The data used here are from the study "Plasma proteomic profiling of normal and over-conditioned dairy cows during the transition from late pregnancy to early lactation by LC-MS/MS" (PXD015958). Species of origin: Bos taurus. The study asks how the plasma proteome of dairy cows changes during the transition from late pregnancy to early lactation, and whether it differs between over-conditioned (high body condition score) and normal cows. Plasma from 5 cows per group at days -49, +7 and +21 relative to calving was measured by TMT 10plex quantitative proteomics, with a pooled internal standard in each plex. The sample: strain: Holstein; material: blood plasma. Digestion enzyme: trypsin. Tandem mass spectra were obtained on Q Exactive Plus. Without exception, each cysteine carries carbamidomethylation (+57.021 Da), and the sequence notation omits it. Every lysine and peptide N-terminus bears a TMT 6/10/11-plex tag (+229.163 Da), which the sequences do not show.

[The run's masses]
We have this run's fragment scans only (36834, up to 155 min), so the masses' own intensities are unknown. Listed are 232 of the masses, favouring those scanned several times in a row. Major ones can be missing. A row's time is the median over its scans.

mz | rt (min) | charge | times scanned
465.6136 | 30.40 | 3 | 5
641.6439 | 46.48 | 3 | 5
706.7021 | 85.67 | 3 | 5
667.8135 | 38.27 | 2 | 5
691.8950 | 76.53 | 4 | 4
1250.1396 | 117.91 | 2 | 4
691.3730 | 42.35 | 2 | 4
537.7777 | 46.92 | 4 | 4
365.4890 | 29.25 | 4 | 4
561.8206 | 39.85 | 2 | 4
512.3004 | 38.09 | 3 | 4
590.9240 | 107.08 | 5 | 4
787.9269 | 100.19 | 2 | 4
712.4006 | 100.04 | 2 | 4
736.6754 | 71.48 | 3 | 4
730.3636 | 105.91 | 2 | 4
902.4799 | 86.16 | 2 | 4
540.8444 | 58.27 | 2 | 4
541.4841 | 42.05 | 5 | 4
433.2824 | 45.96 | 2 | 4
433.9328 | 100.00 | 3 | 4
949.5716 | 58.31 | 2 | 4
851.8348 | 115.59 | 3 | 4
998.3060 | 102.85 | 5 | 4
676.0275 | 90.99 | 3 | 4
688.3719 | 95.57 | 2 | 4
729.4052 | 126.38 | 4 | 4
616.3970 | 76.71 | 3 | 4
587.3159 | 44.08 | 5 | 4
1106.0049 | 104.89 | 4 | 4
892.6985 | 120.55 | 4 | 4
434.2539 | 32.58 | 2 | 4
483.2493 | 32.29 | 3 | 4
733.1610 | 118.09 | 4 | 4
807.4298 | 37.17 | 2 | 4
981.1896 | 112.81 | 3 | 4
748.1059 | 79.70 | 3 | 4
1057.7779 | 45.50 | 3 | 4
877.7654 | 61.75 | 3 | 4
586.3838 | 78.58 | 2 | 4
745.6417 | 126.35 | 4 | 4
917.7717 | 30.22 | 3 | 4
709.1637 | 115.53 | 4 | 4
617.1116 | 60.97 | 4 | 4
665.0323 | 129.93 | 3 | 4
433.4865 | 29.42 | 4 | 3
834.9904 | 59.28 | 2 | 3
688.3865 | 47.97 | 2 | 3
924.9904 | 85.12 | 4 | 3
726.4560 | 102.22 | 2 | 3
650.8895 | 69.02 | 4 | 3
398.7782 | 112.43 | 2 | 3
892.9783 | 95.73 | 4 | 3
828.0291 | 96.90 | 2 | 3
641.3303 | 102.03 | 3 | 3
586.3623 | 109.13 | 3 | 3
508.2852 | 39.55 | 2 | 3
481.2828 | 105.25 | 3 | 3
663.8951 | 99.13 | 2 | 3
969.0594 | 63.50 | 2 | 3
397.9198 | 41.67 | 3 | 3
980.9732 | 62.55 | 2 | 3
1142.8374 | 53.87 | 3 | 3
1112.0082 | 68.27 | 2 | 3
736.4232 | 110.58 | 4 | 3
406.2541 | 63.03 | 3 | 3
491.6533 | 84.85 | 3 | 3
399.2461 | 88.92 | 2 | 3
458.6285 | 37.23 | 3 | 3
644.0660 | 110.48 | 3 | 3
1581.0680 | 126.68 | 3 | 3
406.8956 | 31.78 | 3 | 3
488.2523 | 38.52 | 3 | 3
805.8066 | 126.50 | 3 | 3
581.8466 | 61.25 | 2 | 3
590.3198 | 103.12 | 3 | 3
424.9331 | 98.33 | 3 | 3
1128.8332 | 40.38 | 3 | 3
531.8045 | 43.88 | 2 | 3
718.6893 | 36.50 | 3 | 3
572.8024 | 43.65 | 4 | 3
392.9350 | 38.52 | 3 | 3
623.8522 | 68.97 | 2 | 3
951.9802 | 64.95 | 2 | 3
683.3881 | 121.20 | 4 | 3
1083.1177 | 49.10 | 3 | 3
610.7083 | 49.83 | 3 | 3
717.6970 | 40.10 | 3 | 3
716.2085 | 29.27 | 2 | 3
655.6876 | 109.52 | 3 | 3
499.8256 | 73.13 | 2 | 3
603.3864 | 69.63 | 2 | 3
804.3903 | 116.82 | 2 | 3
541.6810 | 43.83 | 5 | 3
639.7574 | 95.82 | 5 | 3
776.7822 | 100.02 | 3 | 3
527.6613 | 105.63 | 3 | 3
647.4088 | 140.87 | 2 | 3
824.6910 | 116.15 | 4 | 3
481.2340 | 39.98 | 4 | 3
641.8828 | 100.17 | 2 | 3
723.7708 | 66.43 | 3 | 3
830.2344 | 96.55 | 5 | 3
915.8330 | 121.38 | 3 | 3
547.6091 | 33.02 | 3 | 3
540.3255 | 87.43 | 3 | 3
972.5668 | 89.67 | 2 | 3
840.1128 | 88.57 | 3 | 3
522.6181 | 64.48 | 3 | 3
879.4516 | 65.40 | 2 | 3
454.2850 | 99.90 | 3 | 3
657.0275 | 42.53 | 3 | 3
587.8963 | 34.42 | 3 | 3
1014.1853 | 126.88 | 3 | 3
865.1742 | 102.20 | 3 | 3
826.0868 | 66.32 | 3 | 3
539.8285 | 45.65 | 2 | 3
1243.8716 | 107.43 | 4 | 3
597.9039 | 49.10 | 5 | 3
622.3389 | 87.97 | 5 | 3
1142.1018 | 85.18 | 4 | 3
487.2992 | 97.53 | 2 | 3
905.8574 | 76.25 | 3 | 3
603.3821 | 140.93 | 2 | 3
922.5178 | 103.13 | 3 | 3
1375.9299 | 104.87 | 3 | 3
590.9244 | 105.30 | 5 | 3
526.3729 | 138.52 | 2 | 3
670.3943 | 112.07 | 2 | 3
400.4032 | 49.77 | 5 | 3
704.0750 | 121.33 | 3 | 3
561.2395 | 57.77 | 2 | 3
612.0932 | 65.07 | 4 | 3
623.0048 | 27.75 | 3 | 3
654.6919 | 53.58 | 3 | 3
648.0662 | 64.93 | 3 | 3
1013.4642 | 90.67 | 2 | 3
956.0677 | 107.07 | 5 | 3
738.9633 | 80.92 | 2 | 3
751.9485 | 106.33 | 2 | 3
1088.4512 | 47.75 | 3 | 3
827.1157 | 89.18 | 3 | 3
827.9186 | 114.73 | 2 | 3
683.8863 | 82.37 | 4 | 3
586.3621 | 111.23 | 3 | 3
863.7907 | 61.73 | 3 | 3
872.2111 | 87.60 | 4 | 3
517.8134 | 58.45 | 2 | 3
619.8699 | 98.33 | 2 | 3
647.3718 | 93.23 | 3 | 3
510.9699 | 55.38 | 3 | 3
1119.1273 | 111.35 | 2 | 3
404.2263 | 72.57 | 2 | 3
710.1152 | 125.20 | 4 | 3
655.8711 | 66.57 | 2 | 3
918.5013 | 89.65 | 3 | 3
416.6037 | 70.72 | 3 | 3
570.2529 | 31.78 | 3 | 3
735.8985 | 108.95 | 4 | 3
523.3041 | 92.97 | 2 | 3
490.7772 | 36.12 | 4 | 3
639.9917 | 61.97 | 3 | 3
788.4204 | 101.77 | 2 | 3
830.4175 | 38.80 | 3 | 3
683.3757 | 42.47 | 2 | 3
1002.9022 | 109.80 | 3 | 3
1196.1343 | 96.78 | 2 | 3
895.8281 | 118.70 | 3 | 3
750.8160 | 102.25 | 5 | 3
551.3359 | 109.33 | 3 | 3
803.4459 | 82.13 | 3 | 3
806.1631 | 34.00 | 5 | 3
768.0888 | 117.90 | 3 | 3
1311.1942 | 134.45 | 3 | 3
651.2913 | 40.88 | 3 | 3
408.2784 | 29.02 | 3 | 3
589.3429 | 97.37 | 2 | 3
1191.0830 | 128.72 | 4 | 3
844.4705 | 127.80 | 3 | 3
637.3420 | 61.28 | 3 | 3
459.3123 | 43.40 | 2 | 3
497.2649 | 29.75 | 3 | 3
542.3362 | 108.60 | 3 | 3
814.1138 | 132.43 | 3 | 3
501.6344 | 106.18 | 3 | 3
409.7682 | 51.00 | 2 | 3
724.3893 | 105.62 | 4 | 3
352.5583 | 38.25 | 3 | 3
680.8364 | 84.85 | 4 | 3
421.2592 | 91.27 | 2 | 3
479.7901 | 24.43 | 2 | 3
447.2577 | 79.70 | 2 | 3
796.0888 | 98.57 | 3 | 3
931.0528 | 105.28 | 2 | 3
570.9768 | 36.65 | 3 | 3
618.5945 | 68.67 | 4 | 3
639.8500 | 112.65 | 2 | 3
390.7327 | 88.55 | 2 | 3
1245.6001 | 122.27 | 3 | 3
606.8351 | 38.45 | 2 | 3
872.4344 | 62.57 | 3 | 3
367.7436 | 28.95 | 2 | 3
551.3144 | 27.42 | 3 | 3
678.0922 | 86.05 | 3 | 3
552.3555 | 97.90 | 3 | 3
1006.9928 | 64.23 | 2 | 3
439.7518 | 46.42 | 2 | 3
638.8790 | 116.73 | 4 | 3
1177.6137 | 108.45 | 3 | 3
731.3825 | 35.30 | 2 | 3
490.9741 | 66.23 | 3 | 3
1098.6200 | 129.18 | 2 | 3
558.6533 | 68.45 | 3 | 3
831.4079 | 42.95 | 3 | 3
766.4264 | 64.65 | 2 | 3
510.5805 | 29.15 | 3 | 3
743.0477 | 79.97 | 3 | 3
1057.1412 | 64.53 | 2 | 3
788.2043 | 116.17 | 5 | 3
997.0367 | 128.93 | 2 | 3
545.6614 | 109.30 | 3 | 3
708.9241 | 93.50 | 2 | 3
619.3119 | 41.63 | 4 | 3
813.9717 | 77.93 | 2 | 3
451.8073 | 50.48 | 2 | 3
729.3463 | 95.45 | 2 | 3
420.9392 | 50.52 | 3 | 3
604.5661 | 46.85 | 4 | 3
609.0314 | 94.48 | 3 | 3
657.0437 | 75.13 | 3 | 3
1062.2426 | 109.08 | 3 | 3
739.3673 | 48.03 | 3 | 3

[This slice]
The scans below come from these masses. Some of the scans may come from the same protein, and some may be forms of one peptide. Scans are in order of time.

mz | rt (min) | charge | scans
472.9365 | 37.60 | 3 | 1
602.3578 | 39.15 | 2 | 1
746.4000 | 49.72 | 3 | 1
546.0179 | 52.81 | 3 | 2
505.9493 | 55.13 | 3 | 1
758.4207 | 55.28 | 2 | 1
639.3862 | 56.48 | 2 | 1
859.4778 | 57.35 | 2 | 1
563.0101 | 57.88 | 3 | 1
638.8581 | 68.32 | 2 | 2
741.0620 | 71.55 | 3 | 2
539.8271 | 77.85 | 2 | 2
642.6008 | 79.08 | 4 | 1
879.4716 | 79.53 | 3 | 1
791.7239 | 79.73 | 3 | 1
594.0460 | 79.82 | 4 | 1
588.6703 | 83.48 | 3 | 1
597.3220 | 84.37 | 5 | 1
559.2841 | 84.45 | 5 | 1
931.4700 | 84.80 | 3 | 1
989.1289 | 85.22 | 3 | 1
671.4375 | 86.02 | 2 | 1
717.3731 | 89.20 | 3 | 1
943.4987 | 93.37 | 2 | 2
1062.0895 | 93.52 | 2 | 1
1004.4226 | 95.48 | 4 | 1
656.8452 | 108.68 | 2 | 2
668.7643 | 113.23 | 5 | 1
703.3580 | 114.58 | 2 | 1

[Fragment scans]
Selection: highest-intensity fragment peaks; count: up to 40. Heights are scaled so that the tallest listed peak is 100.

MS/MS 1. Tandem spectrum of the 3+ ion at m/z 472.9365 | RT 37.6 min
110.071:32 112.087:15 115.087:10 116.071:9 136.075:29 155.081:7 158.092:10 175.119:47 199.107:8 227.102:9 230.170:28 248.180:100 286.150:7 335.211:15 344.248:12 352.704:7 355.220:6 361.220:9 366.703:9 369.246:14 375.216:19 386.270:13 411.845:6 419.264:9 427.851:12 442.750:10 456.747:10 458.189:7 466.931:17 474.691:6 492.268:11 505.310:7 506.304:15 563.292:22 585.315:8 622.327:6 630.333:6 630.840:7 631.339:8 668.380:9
What it could be:
- RP(ox)QQVPGYAR (confidence 0.30)
- RPQQVP(ox)GYAR (confidence 0.05)
Protein: Complement factor B (CFB, P81187), if the peptide is right
Fragment annotation (first sequence): 112.087 = imm R-NH3; 136.075 = imm Y; 158.092 = y_1-NH3; 175.119 = y_1; 230.170 = intact tag; 386.270 = b_1; 466.931 = p-H2O(3+); 563.292 = y_5

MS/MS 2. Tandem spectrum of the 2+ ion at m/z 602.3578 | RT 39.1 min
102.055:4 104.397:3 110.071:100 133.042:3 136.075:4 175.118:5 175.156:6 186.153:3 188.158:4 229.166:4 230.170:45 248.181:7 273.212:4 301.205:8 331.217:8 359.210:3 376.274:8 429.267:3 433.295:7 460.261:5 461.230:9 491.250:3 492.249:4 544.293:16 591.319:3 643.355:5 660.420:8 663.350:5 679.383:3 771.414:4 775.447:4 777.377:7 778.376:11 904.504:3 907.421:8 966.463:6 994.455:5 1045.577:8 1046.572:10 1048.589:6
What it could be:
- AQDVQGK (confidence 0.99)
Protein: Apolipoprotein A-IV (APOA4, Q32PJ2)
Fragment annotation: 230.170 = intact tag; 273.212 = a_1; 301.205 = b_1; 376.274 = y_1; 429.267 = b_2; 433.295 = y_2; 544.293 = b_3; 643.355 = b_4; 660.420 = y_4; 771.414 = b_5; 775.447 = y_5

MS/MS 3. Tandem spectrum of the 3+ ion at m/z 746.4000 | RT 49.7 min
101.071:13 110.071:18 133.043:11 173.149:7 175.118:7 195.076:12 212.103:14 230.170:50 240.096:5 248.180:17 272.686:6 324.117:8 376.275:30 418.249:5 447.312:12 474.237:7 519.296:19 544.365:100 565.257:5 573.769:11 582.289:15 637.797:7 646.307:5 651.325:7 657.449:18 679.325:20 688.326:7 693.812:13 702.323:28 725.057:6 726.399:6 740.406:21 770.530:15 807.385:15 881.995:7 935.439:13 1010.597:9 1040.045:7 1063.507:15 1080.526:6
What it could be:
- STTCQQQM(ox)QELLPAK (confidence 0.90)
Protein: Complement factor B (CFB, P81187)
Fragment annotation: 101.071 = imm Q; 133.043 = imm C(cam); 230.170 = intact tag; 272.686 = y_3(2+); 376.275 = y_1; 418.249 = b_2; 447.312 = y_2; 519.296 = b_3; 544.365 = y_3; 657.449 = y_4; 679.325 = b_4; 725.057 = p-CH4SO(3+); 770.530 = y_5; 807.385 = b_5; 935.439 = b_6; 1010.597 = y_7-NH3; 1063.507 = b_7

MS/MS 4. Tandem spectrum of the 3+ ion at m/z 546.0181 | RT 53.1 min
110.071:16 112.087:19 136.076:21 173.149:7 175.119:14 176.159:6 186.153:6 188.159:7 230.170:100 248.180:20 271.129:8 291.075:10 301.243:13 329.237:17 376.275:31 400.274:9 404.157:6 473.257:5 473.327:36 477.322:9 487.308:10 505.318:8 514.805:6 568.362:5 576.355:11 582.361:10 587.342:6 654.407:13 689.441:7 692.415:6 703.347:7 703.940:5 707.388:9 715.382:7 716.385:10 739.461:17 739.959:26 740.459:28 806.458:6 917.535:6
What it could be:
- VASYGVKPK (confidence 0.99)
Protein: Complement factor B (CFB, P81187)
Fragment annotation: 136.076 = imm Y; 230.170 = intact tag; 301.243 = a_1; 329.237 = b_1; 376.275 = y_1; 400.274 = b_2; 473.327 = y_2; 487.308 = b_3; 582.361 = b_7(2+); 654.407 = y_8(2+); 707.388 = b_5; 806.458 = b_6

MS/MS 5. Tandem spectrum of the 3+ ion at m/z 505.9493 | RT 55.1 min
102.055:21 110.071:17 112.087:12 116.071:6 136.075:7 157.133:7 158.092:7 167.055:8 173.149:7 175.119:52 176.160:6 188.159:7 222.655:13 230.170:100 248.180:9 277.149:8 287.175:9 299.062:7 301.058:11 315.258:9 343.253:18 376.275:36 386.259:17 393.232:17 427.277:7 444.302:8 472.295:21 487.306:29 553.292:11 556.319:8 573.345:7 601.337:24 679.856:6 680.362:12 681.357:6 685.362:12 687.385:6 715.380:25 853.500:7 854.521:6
What it could be:
- IEENVEELRR (confidence 0.99)
Protein: Apolipoprotein A-IV (APOA4, Q32PJ2)
Fragment annotation: 102.055 = imm E; 112.087 = imm R-NH3; 158.092 = y_1-NH3; 175.119 = y_1; 222.655 = y_3(2+); 230.170 = intact tag; 287.175 = y_4(2+); 315.258 = a_1; 343.253 = b_1; 427.277 = y_3-NH3; 444.302 = y_3; 472.295 = b_2; 556.319 = y_4-NH3; 573.345 = y_4; 601.337 = b_3; 685.362 = y_5-NH3; 687.385 = a_4; 715.380 = b_4

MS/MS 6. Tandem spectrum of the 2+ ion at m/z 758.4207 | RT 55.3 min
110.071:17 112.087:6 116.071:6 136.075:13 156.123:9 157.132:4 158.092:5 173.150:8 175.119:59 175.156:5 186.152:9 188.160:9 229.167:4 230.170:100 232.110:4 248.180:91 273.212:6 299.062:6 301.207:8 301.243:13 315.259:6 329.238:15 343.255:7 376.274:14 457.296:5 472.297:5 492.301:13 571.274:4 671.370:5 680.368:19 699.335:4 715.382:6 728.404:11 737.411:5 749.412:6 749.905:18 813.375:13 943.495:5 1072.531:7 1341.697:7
Same neutral mass as scan 5, in a different charge state and at about the same time. Recurring here: that scan's b_1, b_2, b_4 and y_1.
What it could be:
- IEENVEELRR (confidence 0.99)
Protein: Apolipoprotein A-IV (APOA4, Q32PJ2)
Fragment annotation: 112.087 = imm R-NH3; 158.092 = y_1-NH3; 175.119 = y_1; 230.170 = intact tag; 315.259 = a_1; 343.255 = b_1; 472.297 = b_2; 671.370 = b_9(2+); 715.382 = b_4; 749.412 = p-H2O(2+); 749.905 = p-NH3(2+); 943.495 = b_6; 1072.531 = b_7

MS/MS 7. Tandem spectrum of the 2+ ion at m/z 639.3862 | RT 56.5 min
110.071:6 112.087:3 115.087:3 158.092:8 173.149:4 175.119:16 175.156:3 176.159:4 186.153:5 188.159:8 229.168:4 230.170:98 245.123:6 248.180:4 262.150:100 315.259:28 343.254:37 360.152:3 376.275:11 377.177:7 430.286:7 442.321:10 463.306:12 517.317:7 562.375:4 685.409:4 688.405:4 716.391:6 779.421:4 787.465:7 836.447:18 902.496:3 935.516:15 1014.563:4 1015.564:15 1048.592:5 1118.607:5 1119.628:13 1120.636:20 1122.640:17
What it could be:
- IVGGCVSK (confidence 0.85)
Fragment annotation: 230.170 = intact tag; 315.259 = a_1; 343.254 = b_1; 376.275 = y_1; 442.321 = b_2; 463.306 = y_2; 562.375 = y_3; 716.391 = b_5; 779.421 = y_5; 836.447 = y_6; 902.496 = b_7; 935.516 = y_7

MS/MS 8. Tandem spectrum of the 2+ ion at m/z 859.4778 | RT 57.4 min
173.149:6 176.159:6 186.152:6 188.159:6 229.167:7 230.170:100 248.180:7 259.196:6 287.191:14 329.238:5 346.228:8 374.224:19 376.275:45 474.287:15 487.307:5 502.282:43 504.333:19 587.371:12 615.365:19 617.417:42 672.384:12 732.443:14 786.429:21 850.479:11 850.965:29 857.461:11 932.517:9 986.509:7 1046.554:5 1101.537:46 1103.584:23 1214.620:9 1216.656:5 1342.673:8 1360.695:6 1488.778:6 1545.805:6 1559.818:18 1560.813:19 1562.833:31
What it could be:
- GSQLGNAEDLQK (confidence 0.99)
Protein: Apolipoprotein A-IV (APOA4, Q32PJ2)
Fragment annotation: 230.170 = intact tag; 259.196 = a_1; 287.191 = b_1; 346.228 = a_2; 374.224 = b_2; 376.275 = y_1; 474.287 = a_3; 487.307 = y_2-NH3; 502.282 = b_3; 504.333 = y_2; 587.371 = a_4; 615.365 = b_4; 617.417 = y_3; 672.384 = b_5; 732.443 = y_4; 786.429 = b_6; 850.479 = p-H2O(2+); 850.965 = p-NH3(2+); 857.461 = b_7; 932.517 = y_6; 986.509 = b_8; 1046.554 = y_7; 1101.537 = b_9; 1103.584 = y_8; 1214.620 = b_10; 1216.656 = y_9; 1342.673 = b_11

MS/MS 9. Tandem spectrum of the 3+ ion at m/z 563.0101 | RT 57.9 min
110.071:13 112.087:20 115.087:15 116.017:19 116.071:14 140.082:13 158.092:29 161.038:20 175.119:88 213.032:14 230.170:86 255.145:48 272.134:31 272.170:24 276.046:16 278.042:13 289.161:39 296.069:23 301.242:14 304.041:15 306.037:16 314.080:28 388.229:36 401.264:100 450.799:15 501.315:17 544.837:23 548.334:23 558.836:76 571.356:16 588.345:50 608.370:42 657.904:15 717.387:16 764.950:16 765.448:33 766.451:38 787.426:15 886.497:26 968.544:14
What it could be:
- VKDVSEVVTPR (confidence 0.99)
Protein: Complement factor B (CFB, P81187)
Fragment annotation: 112.087 = imm R-NH3; 158.092 = y_1-NH3; 175.119 = y_1; 230.170 = intact tag; 255.145 = y_2-NH3; 272.170 = y_2; 301.242 = a_1; 401.264 = b_3(2+); 450.799 = b_4(2+); 558.836 = b_6(2+); 571.356 = y_5; 608.370 = b_7(2+); 657.904 = b_8(2+); 787.426 = y_7; 886.497 = y_8

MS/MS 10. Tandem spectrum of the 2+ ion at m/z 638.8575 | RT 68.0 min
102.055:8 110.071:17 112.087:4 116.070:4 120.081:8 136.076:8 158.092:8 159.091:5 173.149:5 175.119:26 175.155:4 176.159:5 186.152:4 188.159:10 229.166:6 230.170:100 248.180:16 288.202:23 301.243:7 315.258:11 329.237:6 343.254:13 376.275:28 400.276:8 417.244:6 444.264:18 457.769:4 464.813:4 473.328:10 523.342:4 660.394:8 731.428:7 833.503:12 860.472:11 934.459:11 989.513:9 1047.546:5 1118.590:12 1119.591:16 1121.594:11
What it could be:
- LGPYAEELR (confidence 0.99)
Protein: Apolipoprotein A-IV (APOA4, Q32PJ2)
Fragment annotation: 102.055 = imm E; 112.087 = imm R-NH3; 136.076 = imm Y; 158.092 = y_1-NH3; 175.119 = y_1; 230.170 = intact tag; 288.202 = y_2; 315.258 = a_1; 343.254 = b_1; 400.276 = b_2; 417.244 = y_3; 660.394 = b_4; 731.428 = b_5; 860.472 = b_6; 934.459 = y_8; 989.513 = b_7

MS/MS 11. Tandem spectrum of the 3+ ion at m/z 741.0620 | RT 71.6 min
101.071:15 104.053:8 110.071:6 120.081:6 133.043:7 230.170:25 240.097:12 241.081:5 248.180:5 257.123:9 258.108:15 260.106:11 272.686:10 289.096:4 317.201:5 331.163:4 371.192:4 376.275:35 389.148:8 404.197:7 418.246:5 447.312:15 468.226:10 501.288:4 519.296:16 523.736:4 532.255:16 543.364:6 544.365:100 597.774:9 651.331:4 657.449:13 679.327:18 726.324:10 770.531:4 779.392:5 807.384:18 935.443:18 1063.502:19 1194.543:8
Compared with scan 3, the neutral mass is about 16.01 Da lighter. Shared peaks include that scan's b_6, b_7, y_1, y_2, y_3, y_3(2+), y_4 and y_5.
What it could be:
- STTCQQQMQELLPAK (confidence 0.99)
Protein: Complement factor B (CFB, P81187)
Fragment annotation: 101.071 = imm Q; 104.053 = imm M; 133.043 = imm C(cam); 230.170 = intact tag; 240.097 = int. QE-H2O; 257.123 = int. QQ; 258.108 = int. QE; 260.106 = int. QM; 272.686 = y_3(2+); 289.096 = int. CQ; 317.201 = b_1; 371.192 = int. QEL; 376.275 = y_1; 389.148 = int. MQE; 418.246 = b_2; 447.312 = y_2; 501.288 = b_3-H2O; 519.296 = b_3; 544.365 = y_3; 651.331 = a_4; 657.449 = y_4; 679.327 = b_4; 770.531 = y_5; 779.392 = a_5; 807.384 = b_5; 935.443 = b_6; 1063.502 = b_7; 1194.543 = b_8

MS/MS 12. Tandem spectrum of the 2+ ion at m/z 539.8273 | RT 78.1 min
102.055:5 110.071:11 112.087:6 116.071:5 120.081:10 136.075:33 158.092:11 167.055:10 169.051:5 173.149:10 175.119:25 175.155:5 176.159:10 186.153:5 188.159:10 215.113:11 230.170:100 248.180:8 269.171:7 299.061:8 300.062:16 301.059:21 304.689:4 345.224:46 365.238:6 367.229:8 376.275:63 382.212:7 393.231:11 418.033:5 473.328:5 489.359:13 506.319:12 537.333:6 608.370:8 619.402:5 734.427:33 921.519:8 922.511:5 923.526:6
What it could be:
- YLLDIGR (confidence 0.98)
Protein: Complement factor B (CFB, P81187) (or a close relative)
Fragment annotation: 112.087 = imm R-NH3; 136.075 = imm Y; 158.092 = y_1-NH3; 175.119 = y_1; 215.113 = y_2-NH3; 230.170 = intact tag; 345.224 = y_3; 365.238 = a_1; 393.231 = b_1; 506.319 = b_2; 619.402 = b_3; 734.427 = b_4

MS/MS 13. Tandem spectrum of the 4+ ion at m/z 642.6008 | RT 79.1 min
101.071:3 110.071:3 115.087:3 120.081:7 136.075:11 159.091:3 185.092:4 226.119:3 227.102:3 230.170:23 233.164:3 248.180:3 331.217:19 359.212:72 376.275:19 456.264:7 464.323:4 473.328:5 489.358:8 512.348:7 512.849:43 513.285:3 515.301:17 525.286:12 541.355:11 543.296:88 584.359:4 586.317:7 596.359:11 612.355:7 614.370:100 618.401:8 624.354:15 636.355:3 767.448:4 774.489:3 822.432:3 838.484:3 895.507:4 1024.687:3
What it could be:
- TPLPEAGPQSPCSLEGVEIK (confidence 0.90)
Protein: Complement factor B (CFB, P81187)
Fragment annotation: 101.071 = imm Q; 230.170 = intact tag; 331.217 = b_1; 376.275 = y_1; 489.358 = y_2; 541.355 = b_3; 618.401 = y_3; 767.448 = b_5; 774.489 = y_5; 838.484 = b_6; 895.507 = b_7

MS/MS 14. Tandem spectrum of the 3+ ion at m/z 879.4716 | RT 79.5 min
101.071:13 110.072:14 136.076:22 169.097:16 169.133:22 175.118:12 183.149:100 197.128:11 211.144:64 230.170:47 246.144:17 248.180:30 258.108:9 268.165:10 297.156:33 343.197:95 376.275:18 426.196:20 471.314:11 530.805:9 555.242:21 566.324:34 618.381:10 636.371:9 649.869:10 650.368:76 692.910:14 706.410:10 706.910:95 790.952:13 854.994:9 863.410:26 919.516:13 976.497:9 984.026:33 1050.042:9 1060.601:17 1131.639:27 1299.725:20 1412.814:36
What it could be:
- EKESQAPALPAQEEMPVPLGG (confidence 0.99)
Protein: Apolipoprotein A-IV (APOA4, Q32PJ2)
Fragment annotation: 101.071 = imm Q; 169.097 = int. AP; 169.133 = int. PV-CO; 183.149 = int. LP-CO; 197.128 = int. PV; 211.144 = int. LP; 230.170 = intact tag; 246.144 = y_3; 258.108 = int. QE; 268.165 = int. PLG; 297.156 = int. QAP; 343.197 = y_4; 426.196 = int. PAQE; 530.805 = b_5(2+); 555.242 = int. PAQEE; 566.324 = b_6(2+); 650.368 = b_8(2+); 706.910 = b_9(2+); 790.952 = b_11(2+); 984.026 = b_14(2+); 1060.601 = b_5; 1131.639 = b_6; 1299.725 = b_8; 1412.814 = b_9

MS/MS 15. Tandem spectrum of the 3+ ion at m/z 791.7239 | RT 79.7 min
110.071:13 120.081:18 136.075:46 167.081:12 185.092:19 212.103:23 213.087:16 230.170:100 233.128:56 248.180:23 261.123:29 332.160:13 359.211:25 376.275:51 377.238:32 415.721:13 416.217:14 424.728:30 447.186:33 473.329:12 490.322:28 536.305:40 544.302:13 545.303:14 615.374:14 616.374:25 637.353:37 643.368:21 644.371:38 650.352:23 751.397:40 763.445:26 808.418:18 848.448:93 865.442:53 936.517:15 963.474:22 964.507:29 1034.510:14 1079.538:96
What it could be:
- FLCTGGVDPYADPNTCK (confidence 0.99)
Protein: Complement factor B (CFB, P81187)
Fragment annotation: 120.081 = imm F; 136.075 = imm Y; 185.092 = int. DP-CO; 212.103 = int. PN; 213.087 = int. DP; 230.170 = intact tag; 233.128 = int. PY-CO; 261.123 = int. PY; 332.160 = int. PYA; 376.275 = y_1; 377.238 = b_1; 415.721 = y_5-H2O(2+); 416.217 = y_5-NH3(2+); 424.728 = y_5(2+); 447.186 = int. DPYA; 490.322 = b_2; 536.305 = y_2; 637.353 = y_3; 650.352 = b_3; 751.397 = b_4; 808.418 = b_5; 848.448 = y_5; 865.442 = b_6; 936.517 = a_7; 963.474 = y_6; 964.507 = b_7; 1034.510 = y_7; 1079.538 = b_8

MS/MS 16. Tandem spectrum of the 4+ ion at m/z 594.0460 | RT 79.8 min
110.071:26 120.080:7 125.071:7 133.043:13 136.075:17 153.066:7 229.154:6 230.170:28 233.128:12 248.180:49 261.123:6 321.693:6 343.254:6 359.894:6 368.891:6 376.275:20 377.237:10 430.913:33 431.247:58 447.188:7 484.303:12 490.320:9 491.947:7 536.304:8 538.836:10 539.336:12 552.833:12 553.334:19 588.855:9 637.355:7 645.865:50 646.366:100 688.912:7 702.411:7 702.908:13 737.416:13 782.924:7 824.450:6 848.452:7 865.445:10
The same neutral mass as scan 15, at another charge and at about the same time. Shared peaks include that scan's b_1, b_2, b_6, y_1, y_2, y_3 and y_5.
What it could be:
- FLCTGGVDPYADPNTCK (confidence 0.90)
Protein: Complement factor B (CFB, P81187)
Fragment annotation: 120.080 = imm F; 133.043 = imm C(cam); 136.075 = imm Y; 230.170 = intact tag; 376.275 = y_1; 377.237 = b_1; 490.320 = b_2; 536.304 = y_2; 637.355 = y_3; 848.452 = y_5; 865.445 = b_6

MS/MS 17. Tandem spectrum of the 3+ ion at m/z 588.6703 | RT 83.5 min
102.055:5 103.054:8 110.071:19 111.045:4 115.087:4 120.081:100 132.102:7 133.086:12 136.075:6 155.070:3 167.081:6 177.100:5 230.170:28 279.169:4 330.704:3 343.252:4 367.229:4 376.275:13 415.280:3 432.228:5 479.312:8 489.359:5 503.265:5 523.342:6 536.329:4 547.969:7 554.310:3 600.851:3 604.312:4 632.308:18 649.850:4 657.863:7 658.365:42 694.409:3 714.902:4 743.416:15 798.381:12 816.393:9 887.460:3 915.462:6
What it could be:
- EKLQNEDLGFL (confidence 0.99)
Protein: Complement factor B (CFB, P81187)
Fragment annotation: 102.055 = imm E; 120.081 = imm F; 132.102 = y_1; 230.170 = intact tag; 279.169 = y_2; 415.280 = b_3(2+); 479.312 = b_4(2+); 536.329 = b_5(2+); 600.851 = b_6(2+); 649.850 = b_7-NH3(2+); 658.365 = b_7(2+); 714.902 = b_8(2+); 743.416 = b_9(2+)

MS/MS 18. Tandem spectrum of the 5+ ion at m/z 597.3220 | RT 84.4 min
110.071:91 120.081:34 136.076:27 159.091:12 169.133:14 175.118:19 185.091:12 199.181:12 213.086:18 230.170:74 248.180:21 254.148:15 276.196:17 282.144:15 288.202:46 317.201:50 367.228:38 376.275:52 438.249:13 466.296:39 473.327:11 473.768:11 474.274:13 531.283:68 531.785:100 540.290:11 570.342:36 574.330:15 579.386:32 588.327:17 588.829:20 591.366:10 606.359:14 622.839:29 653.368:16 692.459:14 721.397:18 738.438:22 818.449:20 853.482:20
What it could be:
- HVIIIMTDGLHNMGGDPVTVIHDIR (confidence 0.90)
Protein: Complement factor B (CFB, P81187)
Fragment annotation: 110.071 = imm H; 175.118 = y_1; 230.170 = intact tag; 288.202 = y_2; 367.228 = b_1; 466.296 = b_2; 540.290 = y_4; 579.386 = b_3; 653.368 = y_5; 692.459 = b_4; 853.482 = y_7

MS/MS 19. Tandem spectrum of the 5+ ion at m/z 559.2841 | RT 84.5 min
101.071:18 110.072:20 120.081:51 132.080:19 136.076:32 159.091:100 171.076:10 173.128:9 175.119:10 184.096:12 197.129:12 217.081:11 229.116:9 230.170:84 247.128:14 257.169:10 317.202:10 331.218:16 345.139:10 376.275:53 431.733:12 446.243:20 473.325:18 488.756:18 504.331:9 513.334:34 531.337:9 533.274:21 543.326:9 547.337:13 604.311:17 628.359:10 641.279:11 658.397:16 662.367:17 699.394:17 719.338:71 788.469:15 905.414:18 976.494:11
What it could be:
- SSEADWVTDQLNQINYADHK (confidence 0.99)
Protein: Complement factor B (CFB, P81187)
Fragment annotation: 101.071 = imm Q; 110.072 = imm H; 136.076 = imm Y; 159.091 = imm W; 217.081 = int. SE; 230.170 = intact tag; 257.169 = y_2(2+); 317.202 = b_1; 345.139 = int. TDQ; 376.275 = y_1; 431.733 = y_5(2+); 488.756 = y_6(2+); 513.334 = y_2; 533.274 = b_3; 604.311 = b_4; 628.359 = y_3; 699.394 = y_4; 719.338 = b_5; 905.414 = b_6; 976.494 = y_6

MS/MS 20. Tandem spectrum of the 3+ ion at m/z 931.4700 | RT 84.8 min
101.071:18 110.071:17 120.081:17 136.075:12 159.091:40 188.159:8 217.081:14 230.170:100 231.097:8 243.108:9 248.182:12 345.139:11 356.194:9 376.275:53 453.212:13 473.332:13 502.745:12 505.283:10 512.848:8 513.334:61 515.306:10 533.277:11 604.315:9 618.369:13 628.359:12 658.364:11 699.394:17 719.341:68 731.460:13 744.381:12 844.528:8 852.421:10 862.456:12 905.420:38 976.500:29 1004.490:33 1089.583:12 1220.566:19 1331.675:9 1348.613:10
Same neutral mass as scan 19, at another charge and at about the same time. Shared peaks include that scan's b_4, b_5, b_6, y_1, y_2, y_3, y_4 and y_6.
What it could be:
- SSEADWVTDQLNQINYADHK (confidence 0.99)
Protein: Complement factor B (CFB, P81187)
Fragment annotation: 101.071 = imm Q; 110.071 = imm H; 136.075 = imm Y; 159.091 = imm W; 217.081 = int. SE; 230.170 = intact tag; 243.108 = int. NQ; 345.139 = int. TDQ; 356.194 = int. QLN; 376.275 = y_1; 505.283 = a_3; 513.334 = y_2; 533.277 = b_3; 604.315 = b_4; 628.359 = y_3; 699.394 = y_4; 719.341 = b_5; 862.456 = y_5; 905.420 = b_6; 976.500 = y_6; 1004.490 = b_7; 1089.583 = y_7; 1220.566 = b_9; 1331.675 = y_9; 1348.613 = b_10

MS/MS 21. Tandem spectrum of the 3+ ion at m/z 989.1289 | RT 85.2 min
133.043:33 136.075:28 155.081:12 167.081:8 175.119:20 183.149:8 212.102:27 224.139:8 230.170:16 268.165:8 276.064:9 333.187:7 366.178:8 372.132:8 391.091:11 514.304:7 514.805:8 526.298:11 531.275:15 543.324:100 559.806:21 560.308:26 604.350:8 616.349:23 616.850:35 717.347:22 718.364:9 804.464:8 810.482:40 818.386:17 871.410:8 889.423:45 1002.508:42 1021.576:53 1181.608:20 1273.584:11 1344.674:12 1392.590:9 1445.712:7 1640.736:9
What it could be:
- WDGETAICDDGATYCPNPGIPLGTR (confidence 0.99)
Protein: Complement factor B (CFB, P81187)
Fragment annotation: 133.043 = imm C(cam); 136.075 = imm Y; 155.081 = int. PG; 175.119 = y_1; 212.102 = int. PN; 230.170 = intact tag; 268.165 = int. PGI; 276.064 = int. CD; 333.187 = y_3; 366.178 = int. PNPG; 372.132 = int. CPN; 391.091 = int. CDD; 526.298 = y_5-NH3; 531.275 = b_2; 543.324 = y_5; 810.482 = y_8; 818.386 = b_5; 871.410 = b_6-H2O; 889.423 = b_6; 1002.508 = b_7; 1021.576 = y_10; 1181.608 = y_11; 1344.674 = y_12; 1392.590 = b_10; 1445.712 = y_13

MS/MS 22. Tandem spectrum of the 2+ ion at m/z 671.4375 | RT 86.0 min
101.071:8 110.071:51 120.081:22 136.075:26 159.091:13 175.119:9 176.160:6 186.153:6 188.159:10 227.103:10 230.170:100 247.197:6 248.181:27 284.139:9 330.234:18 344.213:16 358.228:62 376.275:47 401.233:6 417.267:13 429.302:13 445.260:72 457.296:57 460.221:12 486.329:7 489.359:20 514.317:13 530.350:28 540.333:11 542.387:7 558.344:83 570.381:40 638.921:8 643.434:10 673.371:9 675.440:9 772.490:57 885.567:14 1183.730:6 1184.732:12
What it could be:
- QVLPWLK (confidence 0.99)
Protein: Complement factor B (CFB, P81187)
Fragment annotation: 101.071 = imm Q; 159.091 = imm W; 230.170 = intact tag; 330.234 = a_1; 358.228 = b_1; 376.275 = y_1; 429.302 = a_2; 457.296 = b_2; 489.359 = y_2; 542.387 = a_3; 570.381 = b_3; 675.440 = y_3; 772.490 = y_4; 885.567 = y_5

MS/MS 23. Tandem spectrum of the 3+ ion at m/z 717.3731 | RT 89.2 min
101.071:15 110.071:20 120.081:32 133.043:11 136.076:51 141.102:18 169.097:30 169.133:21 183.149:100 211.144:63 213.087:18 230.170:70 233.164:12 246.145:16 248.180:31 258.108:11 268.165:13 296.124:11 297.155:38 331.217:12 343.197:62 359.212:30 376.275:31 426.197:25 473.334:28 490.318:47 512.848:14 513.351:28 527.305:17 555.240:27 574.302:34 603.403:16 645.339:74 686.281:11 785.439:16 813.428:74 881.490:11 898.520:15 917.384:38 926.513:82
Against scan 14, this peptide measures about 486.30 Da lighter. Recurring here: that scan's y_3 and y_4. Moved by the same mass: scan 14's b_5 to 574.302 (b_3 here), b_6 to 645.339 (b_4 here), b_8 to 813.428 (b_6 here), b_9 to 926.513 (b_7 here).
What it could be:
- ESQAPALPAQEEMPVPLGG (confidence 0.90)
Protein: Apolipoprotein A-IV (APOA4, Q32PJ2)
Fragment annotation: 101.071 = imm Q; 230.170 = intact tag; 246.145 = y_3; 268.165 = int. PLG; 297.155 = int. QAP; 331.217 = a_1; 343.197 = y_4; 359.212 = b_1; 426.197 = int. PAQE; 555.240 = int. PAQEE; 574.302 = b_3; 645.339 = b_4; 686.281 = int. PAQEEM; 785.439 = a_6; 813.428 = b_6; 898.520 = a_7; 926.513 = b_7
Further peaks fit a co-eluting peptide: EPACDDPDTEQAALAAVDYINK (4+, m/z 716.86): 376.275 = y_1; 490.318 = y_2; 527.305 = b_3; 603.403 = y_3; 881.490 = y_5; 917.384 = b_6

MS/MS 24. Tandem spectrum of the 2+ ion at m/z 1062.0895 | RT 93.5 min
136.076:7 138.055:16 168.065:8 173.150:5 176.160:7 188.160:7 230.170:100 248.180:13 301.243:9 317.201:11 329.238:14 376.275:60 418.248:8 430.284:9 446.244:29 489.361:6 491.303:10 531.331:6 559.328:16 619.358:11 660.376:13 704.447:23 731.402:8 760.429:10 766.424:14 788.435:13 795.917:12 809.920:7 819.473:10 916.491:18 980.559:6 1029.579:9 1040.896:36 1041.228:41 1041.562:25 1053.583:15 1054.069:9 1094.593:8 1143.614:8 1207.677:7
What it could be:
- SELTQQLNTLFQDK (confidence 0.99)
Protein: Apolipoprotein A-IV (APOA4, Q32PJ2)
Fragment annotation: 230.170 = intact tag; 317.201 = b_1; 376.275 = y_1; 418.248 = a_2; 446.244 = b_2; 491.303 = y_2; 531.331 = a_3; 559.328 = b_3; 619.358 = y_3; 660.376 = b_4; 766.424 = y_4; 788.435 = b_5; 916.491 = b_6; 980.559 = y_6; 1029.579 = b_7; 1053.583 = p-NH3(2+); 1094.593 = y_7; 1143.614 = b_8; 1207.677 = y_8

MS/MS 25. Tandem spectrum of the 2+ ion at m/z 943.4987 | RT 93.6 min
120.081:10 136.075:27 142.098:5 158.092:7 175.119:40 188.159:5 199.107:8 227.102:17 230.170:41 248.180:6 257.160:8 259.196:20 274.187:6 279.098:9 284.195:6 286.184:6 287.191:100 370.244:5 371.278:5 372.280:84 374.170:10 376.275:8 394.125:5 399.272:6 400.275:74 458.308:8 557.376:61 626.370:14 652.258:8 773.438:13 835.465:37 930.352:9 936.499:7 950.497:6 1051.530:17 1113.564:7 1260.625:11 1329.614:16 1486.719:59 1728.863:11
What it could be:
- GIPEFYDYDVALVR (confidence 0.99)
Protein: Complement factor B (CFB, P81187)
Fragment annotation: 120.081 = imm F; 136.075 = imm Y; 158.092 = y_1-NH3; 175.119 = y_1; 199.107 = int. PE-CO; 227.102 = int. PE; 230.170 = intact tag; 257.160 = y_2-NH3; 259.196 = a_1; 274.187 = y_2; 279.098 = int. YD; 284.195 = int. VAL; 287.191 = b_1; 370.244 = y_3-NH3; 372.280 = a_2; 374.170 = int. PEF; 394.125 = int. DYD; 400.275 = b_2; 458.308 = y_4; 557.376 = y_5; 626.370 = b_4; 652.258 = int. PEFYD; 773.438 = b_5; 835.465 = y_7; 936.499 = b_6; 950.497 = y_8; 1051.530 = b_7; 1113.564 = y_9; 1260.625 = y_10; 1329.614 = b_9; 1486.719 = y_12

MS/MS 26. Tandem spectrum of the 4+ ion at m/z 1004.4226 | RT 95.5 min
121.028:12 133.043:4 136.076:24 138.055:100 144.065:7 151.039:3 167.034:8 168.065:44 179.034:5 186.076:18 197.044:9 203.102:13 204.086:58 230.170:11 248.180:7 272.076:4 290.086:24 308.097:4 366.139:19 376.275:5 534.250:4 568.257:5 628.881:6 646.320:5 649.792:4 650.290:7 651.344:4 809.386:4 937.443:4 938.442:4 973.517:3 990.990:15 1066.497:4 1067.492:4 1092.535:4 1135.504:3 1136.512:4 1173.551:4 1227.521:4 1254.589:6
What it could be: no reliable match

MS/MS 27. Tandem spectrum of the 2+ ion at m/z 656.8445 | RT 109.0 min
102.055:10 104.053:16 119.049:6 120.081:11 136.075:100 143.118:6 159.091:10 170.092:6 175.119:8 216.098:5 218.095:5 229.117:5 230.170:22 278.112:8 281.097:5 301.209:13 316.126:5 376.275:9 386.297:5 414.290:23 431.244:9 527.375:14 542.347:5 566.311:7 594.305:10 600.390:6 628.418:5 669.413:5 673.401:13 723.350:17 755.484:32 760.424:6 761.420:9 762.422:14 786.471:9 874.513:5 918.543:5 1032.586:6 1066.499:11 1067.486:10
What it could be:
- ALLEVYNMM (confidence 0.99)
Protein: Complement factor B (CFB, P81187)
Fragment annotation: 102.055 = imm E; 104.053 = imm M; 136.075 = imm Y; 229.117 = int. EV; 230.170 = intact tag; 278.112 = int. YN; 281.097 = y_2; 301.209 = b_1; 386.297 = a_2; 414.290 = b_2; 527.375 = b_3; 755.484 = b_5; 918.543 = b_6; 1032.586 = b_7

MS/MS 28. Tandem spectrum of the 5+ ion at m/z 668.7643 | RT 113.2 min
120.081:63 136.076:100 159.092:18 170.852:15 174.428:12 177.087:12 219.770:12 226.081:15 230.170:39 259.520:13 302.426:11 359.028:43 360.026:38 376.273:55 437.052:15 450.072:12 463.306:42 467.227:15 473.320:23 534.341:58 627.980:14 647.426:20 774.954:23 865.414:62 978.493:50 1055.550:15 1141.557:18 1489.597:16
What it could be:
- EDYLDIYVFGVGPLVNQENINALASK (confidence 0.90)
Protein: Complement factor B (CFB, P81187)
Fragment annotation: 120.081 = imm F; 136.076 = imm Y; 230.170 = intact tag; 376.273 = y_1; 463.306 = y_2; 467.227 = int. YVFG; 534.341 = y_3; 647.426 = y_4; 865.414 = b_5; 978.493 = b_6; 1141.557 = b_7

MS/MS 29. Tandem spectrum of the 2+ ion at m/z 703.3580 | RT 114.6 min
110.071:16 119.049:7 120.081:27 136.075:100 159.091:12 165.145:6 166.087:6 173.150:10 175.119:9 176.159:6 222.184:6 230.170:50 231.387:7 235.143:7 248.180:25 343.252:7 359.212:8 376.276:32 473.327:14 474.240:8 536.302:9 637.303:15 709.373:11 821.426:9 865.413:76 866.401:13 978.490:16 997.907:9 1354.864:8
What it could be:
- EDYLDIYVF (confidence 0.99)
Protein: Complement factor B (CFB, P81187)
Fragment annotation: 120.081 = imm F; 136.075 = imm Y; 166.087 = y_1; 230.170 = intact tag; 359.212 = b_1; 474.240 = b_2; 637.303 = b_3; 865.413 = b_5; 978.490 = b_6

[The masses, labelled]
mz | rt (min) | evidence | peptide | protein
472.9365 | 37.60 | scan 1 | RP(ox)QQVPGYAR (only a guess) | CFB, if the peptide is right
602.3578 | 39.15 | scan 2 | AQDVQGK | APOA4
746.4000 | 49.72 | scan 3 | STTCQQQM(ox)QELLPAK | CFB
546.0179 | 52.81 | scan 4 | VASYGVKPK | CFB
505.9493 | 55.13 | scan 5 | IEENVEELRR | APOA4
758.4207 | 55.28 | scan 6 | IEENVEELRR | APOA4
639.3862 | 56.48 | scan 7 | IVGGCVSK | -
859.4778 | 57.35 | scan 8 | GSQLGNAEDLQK | APOA4
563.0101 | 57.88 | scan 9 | VKDVSEVVTPR | CFB
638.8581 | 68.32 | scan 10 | LGPYAEELR | APOA4
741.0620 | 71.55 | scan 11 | STTCQQQMQELLPAK | CFB
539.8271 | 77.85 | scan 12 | YLLDIGR | CFB (or a close relative)
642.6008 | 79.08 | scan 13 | TPLPEAGPQSPCSLEGVEIK | CFB
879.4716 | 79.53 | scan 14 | EKESQAPALPAQEEMPVPLGG | APOA4
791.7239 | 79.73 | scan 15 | FLCTGGVDPYADPNTCK | CFB
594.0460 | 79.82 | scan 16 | FLCTGGVDPYADPNTCK | CFB
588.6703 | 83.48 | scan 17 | EKLQNEDLGFL | CFB
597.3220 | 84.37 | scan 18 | HVIIIMTDGLHNMGGDPVTVIHDIR | CFB
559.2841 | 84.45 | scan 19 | SSEADWVTDQLNQINYADHK | CFB
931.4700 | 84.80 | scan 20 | SSEADWVTDQLNQINYADHK | CFB
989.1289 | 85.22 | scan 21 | WDGETAICDDGATYCPNPGIPLGTR | CFB
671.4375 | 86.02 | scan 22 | QVLPWLK | CFB
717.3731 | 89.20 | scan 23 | ESQAPALPAQEEMPVPLGG | APOA4
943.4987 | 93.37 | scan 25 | GIPEFYDYDVALVR | CFB
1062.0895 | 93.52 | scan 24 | SELTQQLNTLFQDK | APOA4
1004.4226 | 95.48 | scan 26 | unlabelled | -
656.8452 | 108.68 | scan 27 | ALLEVYNMM | CFB
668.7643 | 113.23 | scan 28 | EDYLDIYVFGVGPLVNQENINALASK | CFB
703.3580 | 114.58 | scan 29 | EDYLDIYVF | CFB

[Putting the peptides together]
- Scans 2, 5, 6, 8, 10, 14, 23 and 24: 7 peptides of Apolipoprotein A-IV (APOA4, Q32PJ2). These scans cover residues 52-65, 135-143, 212-221, 227-233, 276-287 and 360-380 of its 380 residues.
- Scans 3, 4, 9, 11, 12, 13, 15, 16, 17, 18, 19, 20, 21, 22, 25, 27, 28 and 29: 15 peptides of Complement factor B (CFB, P81187). These scans cover residues 26-45, 151-175, 300-308, 329-348, 358-366, 382-413, 420-445, 568-581, 612-626, 669-696 and 744-761 of its 761 residues. 1 of the peptides could also come from a close relative. Scan 1 may belong here too.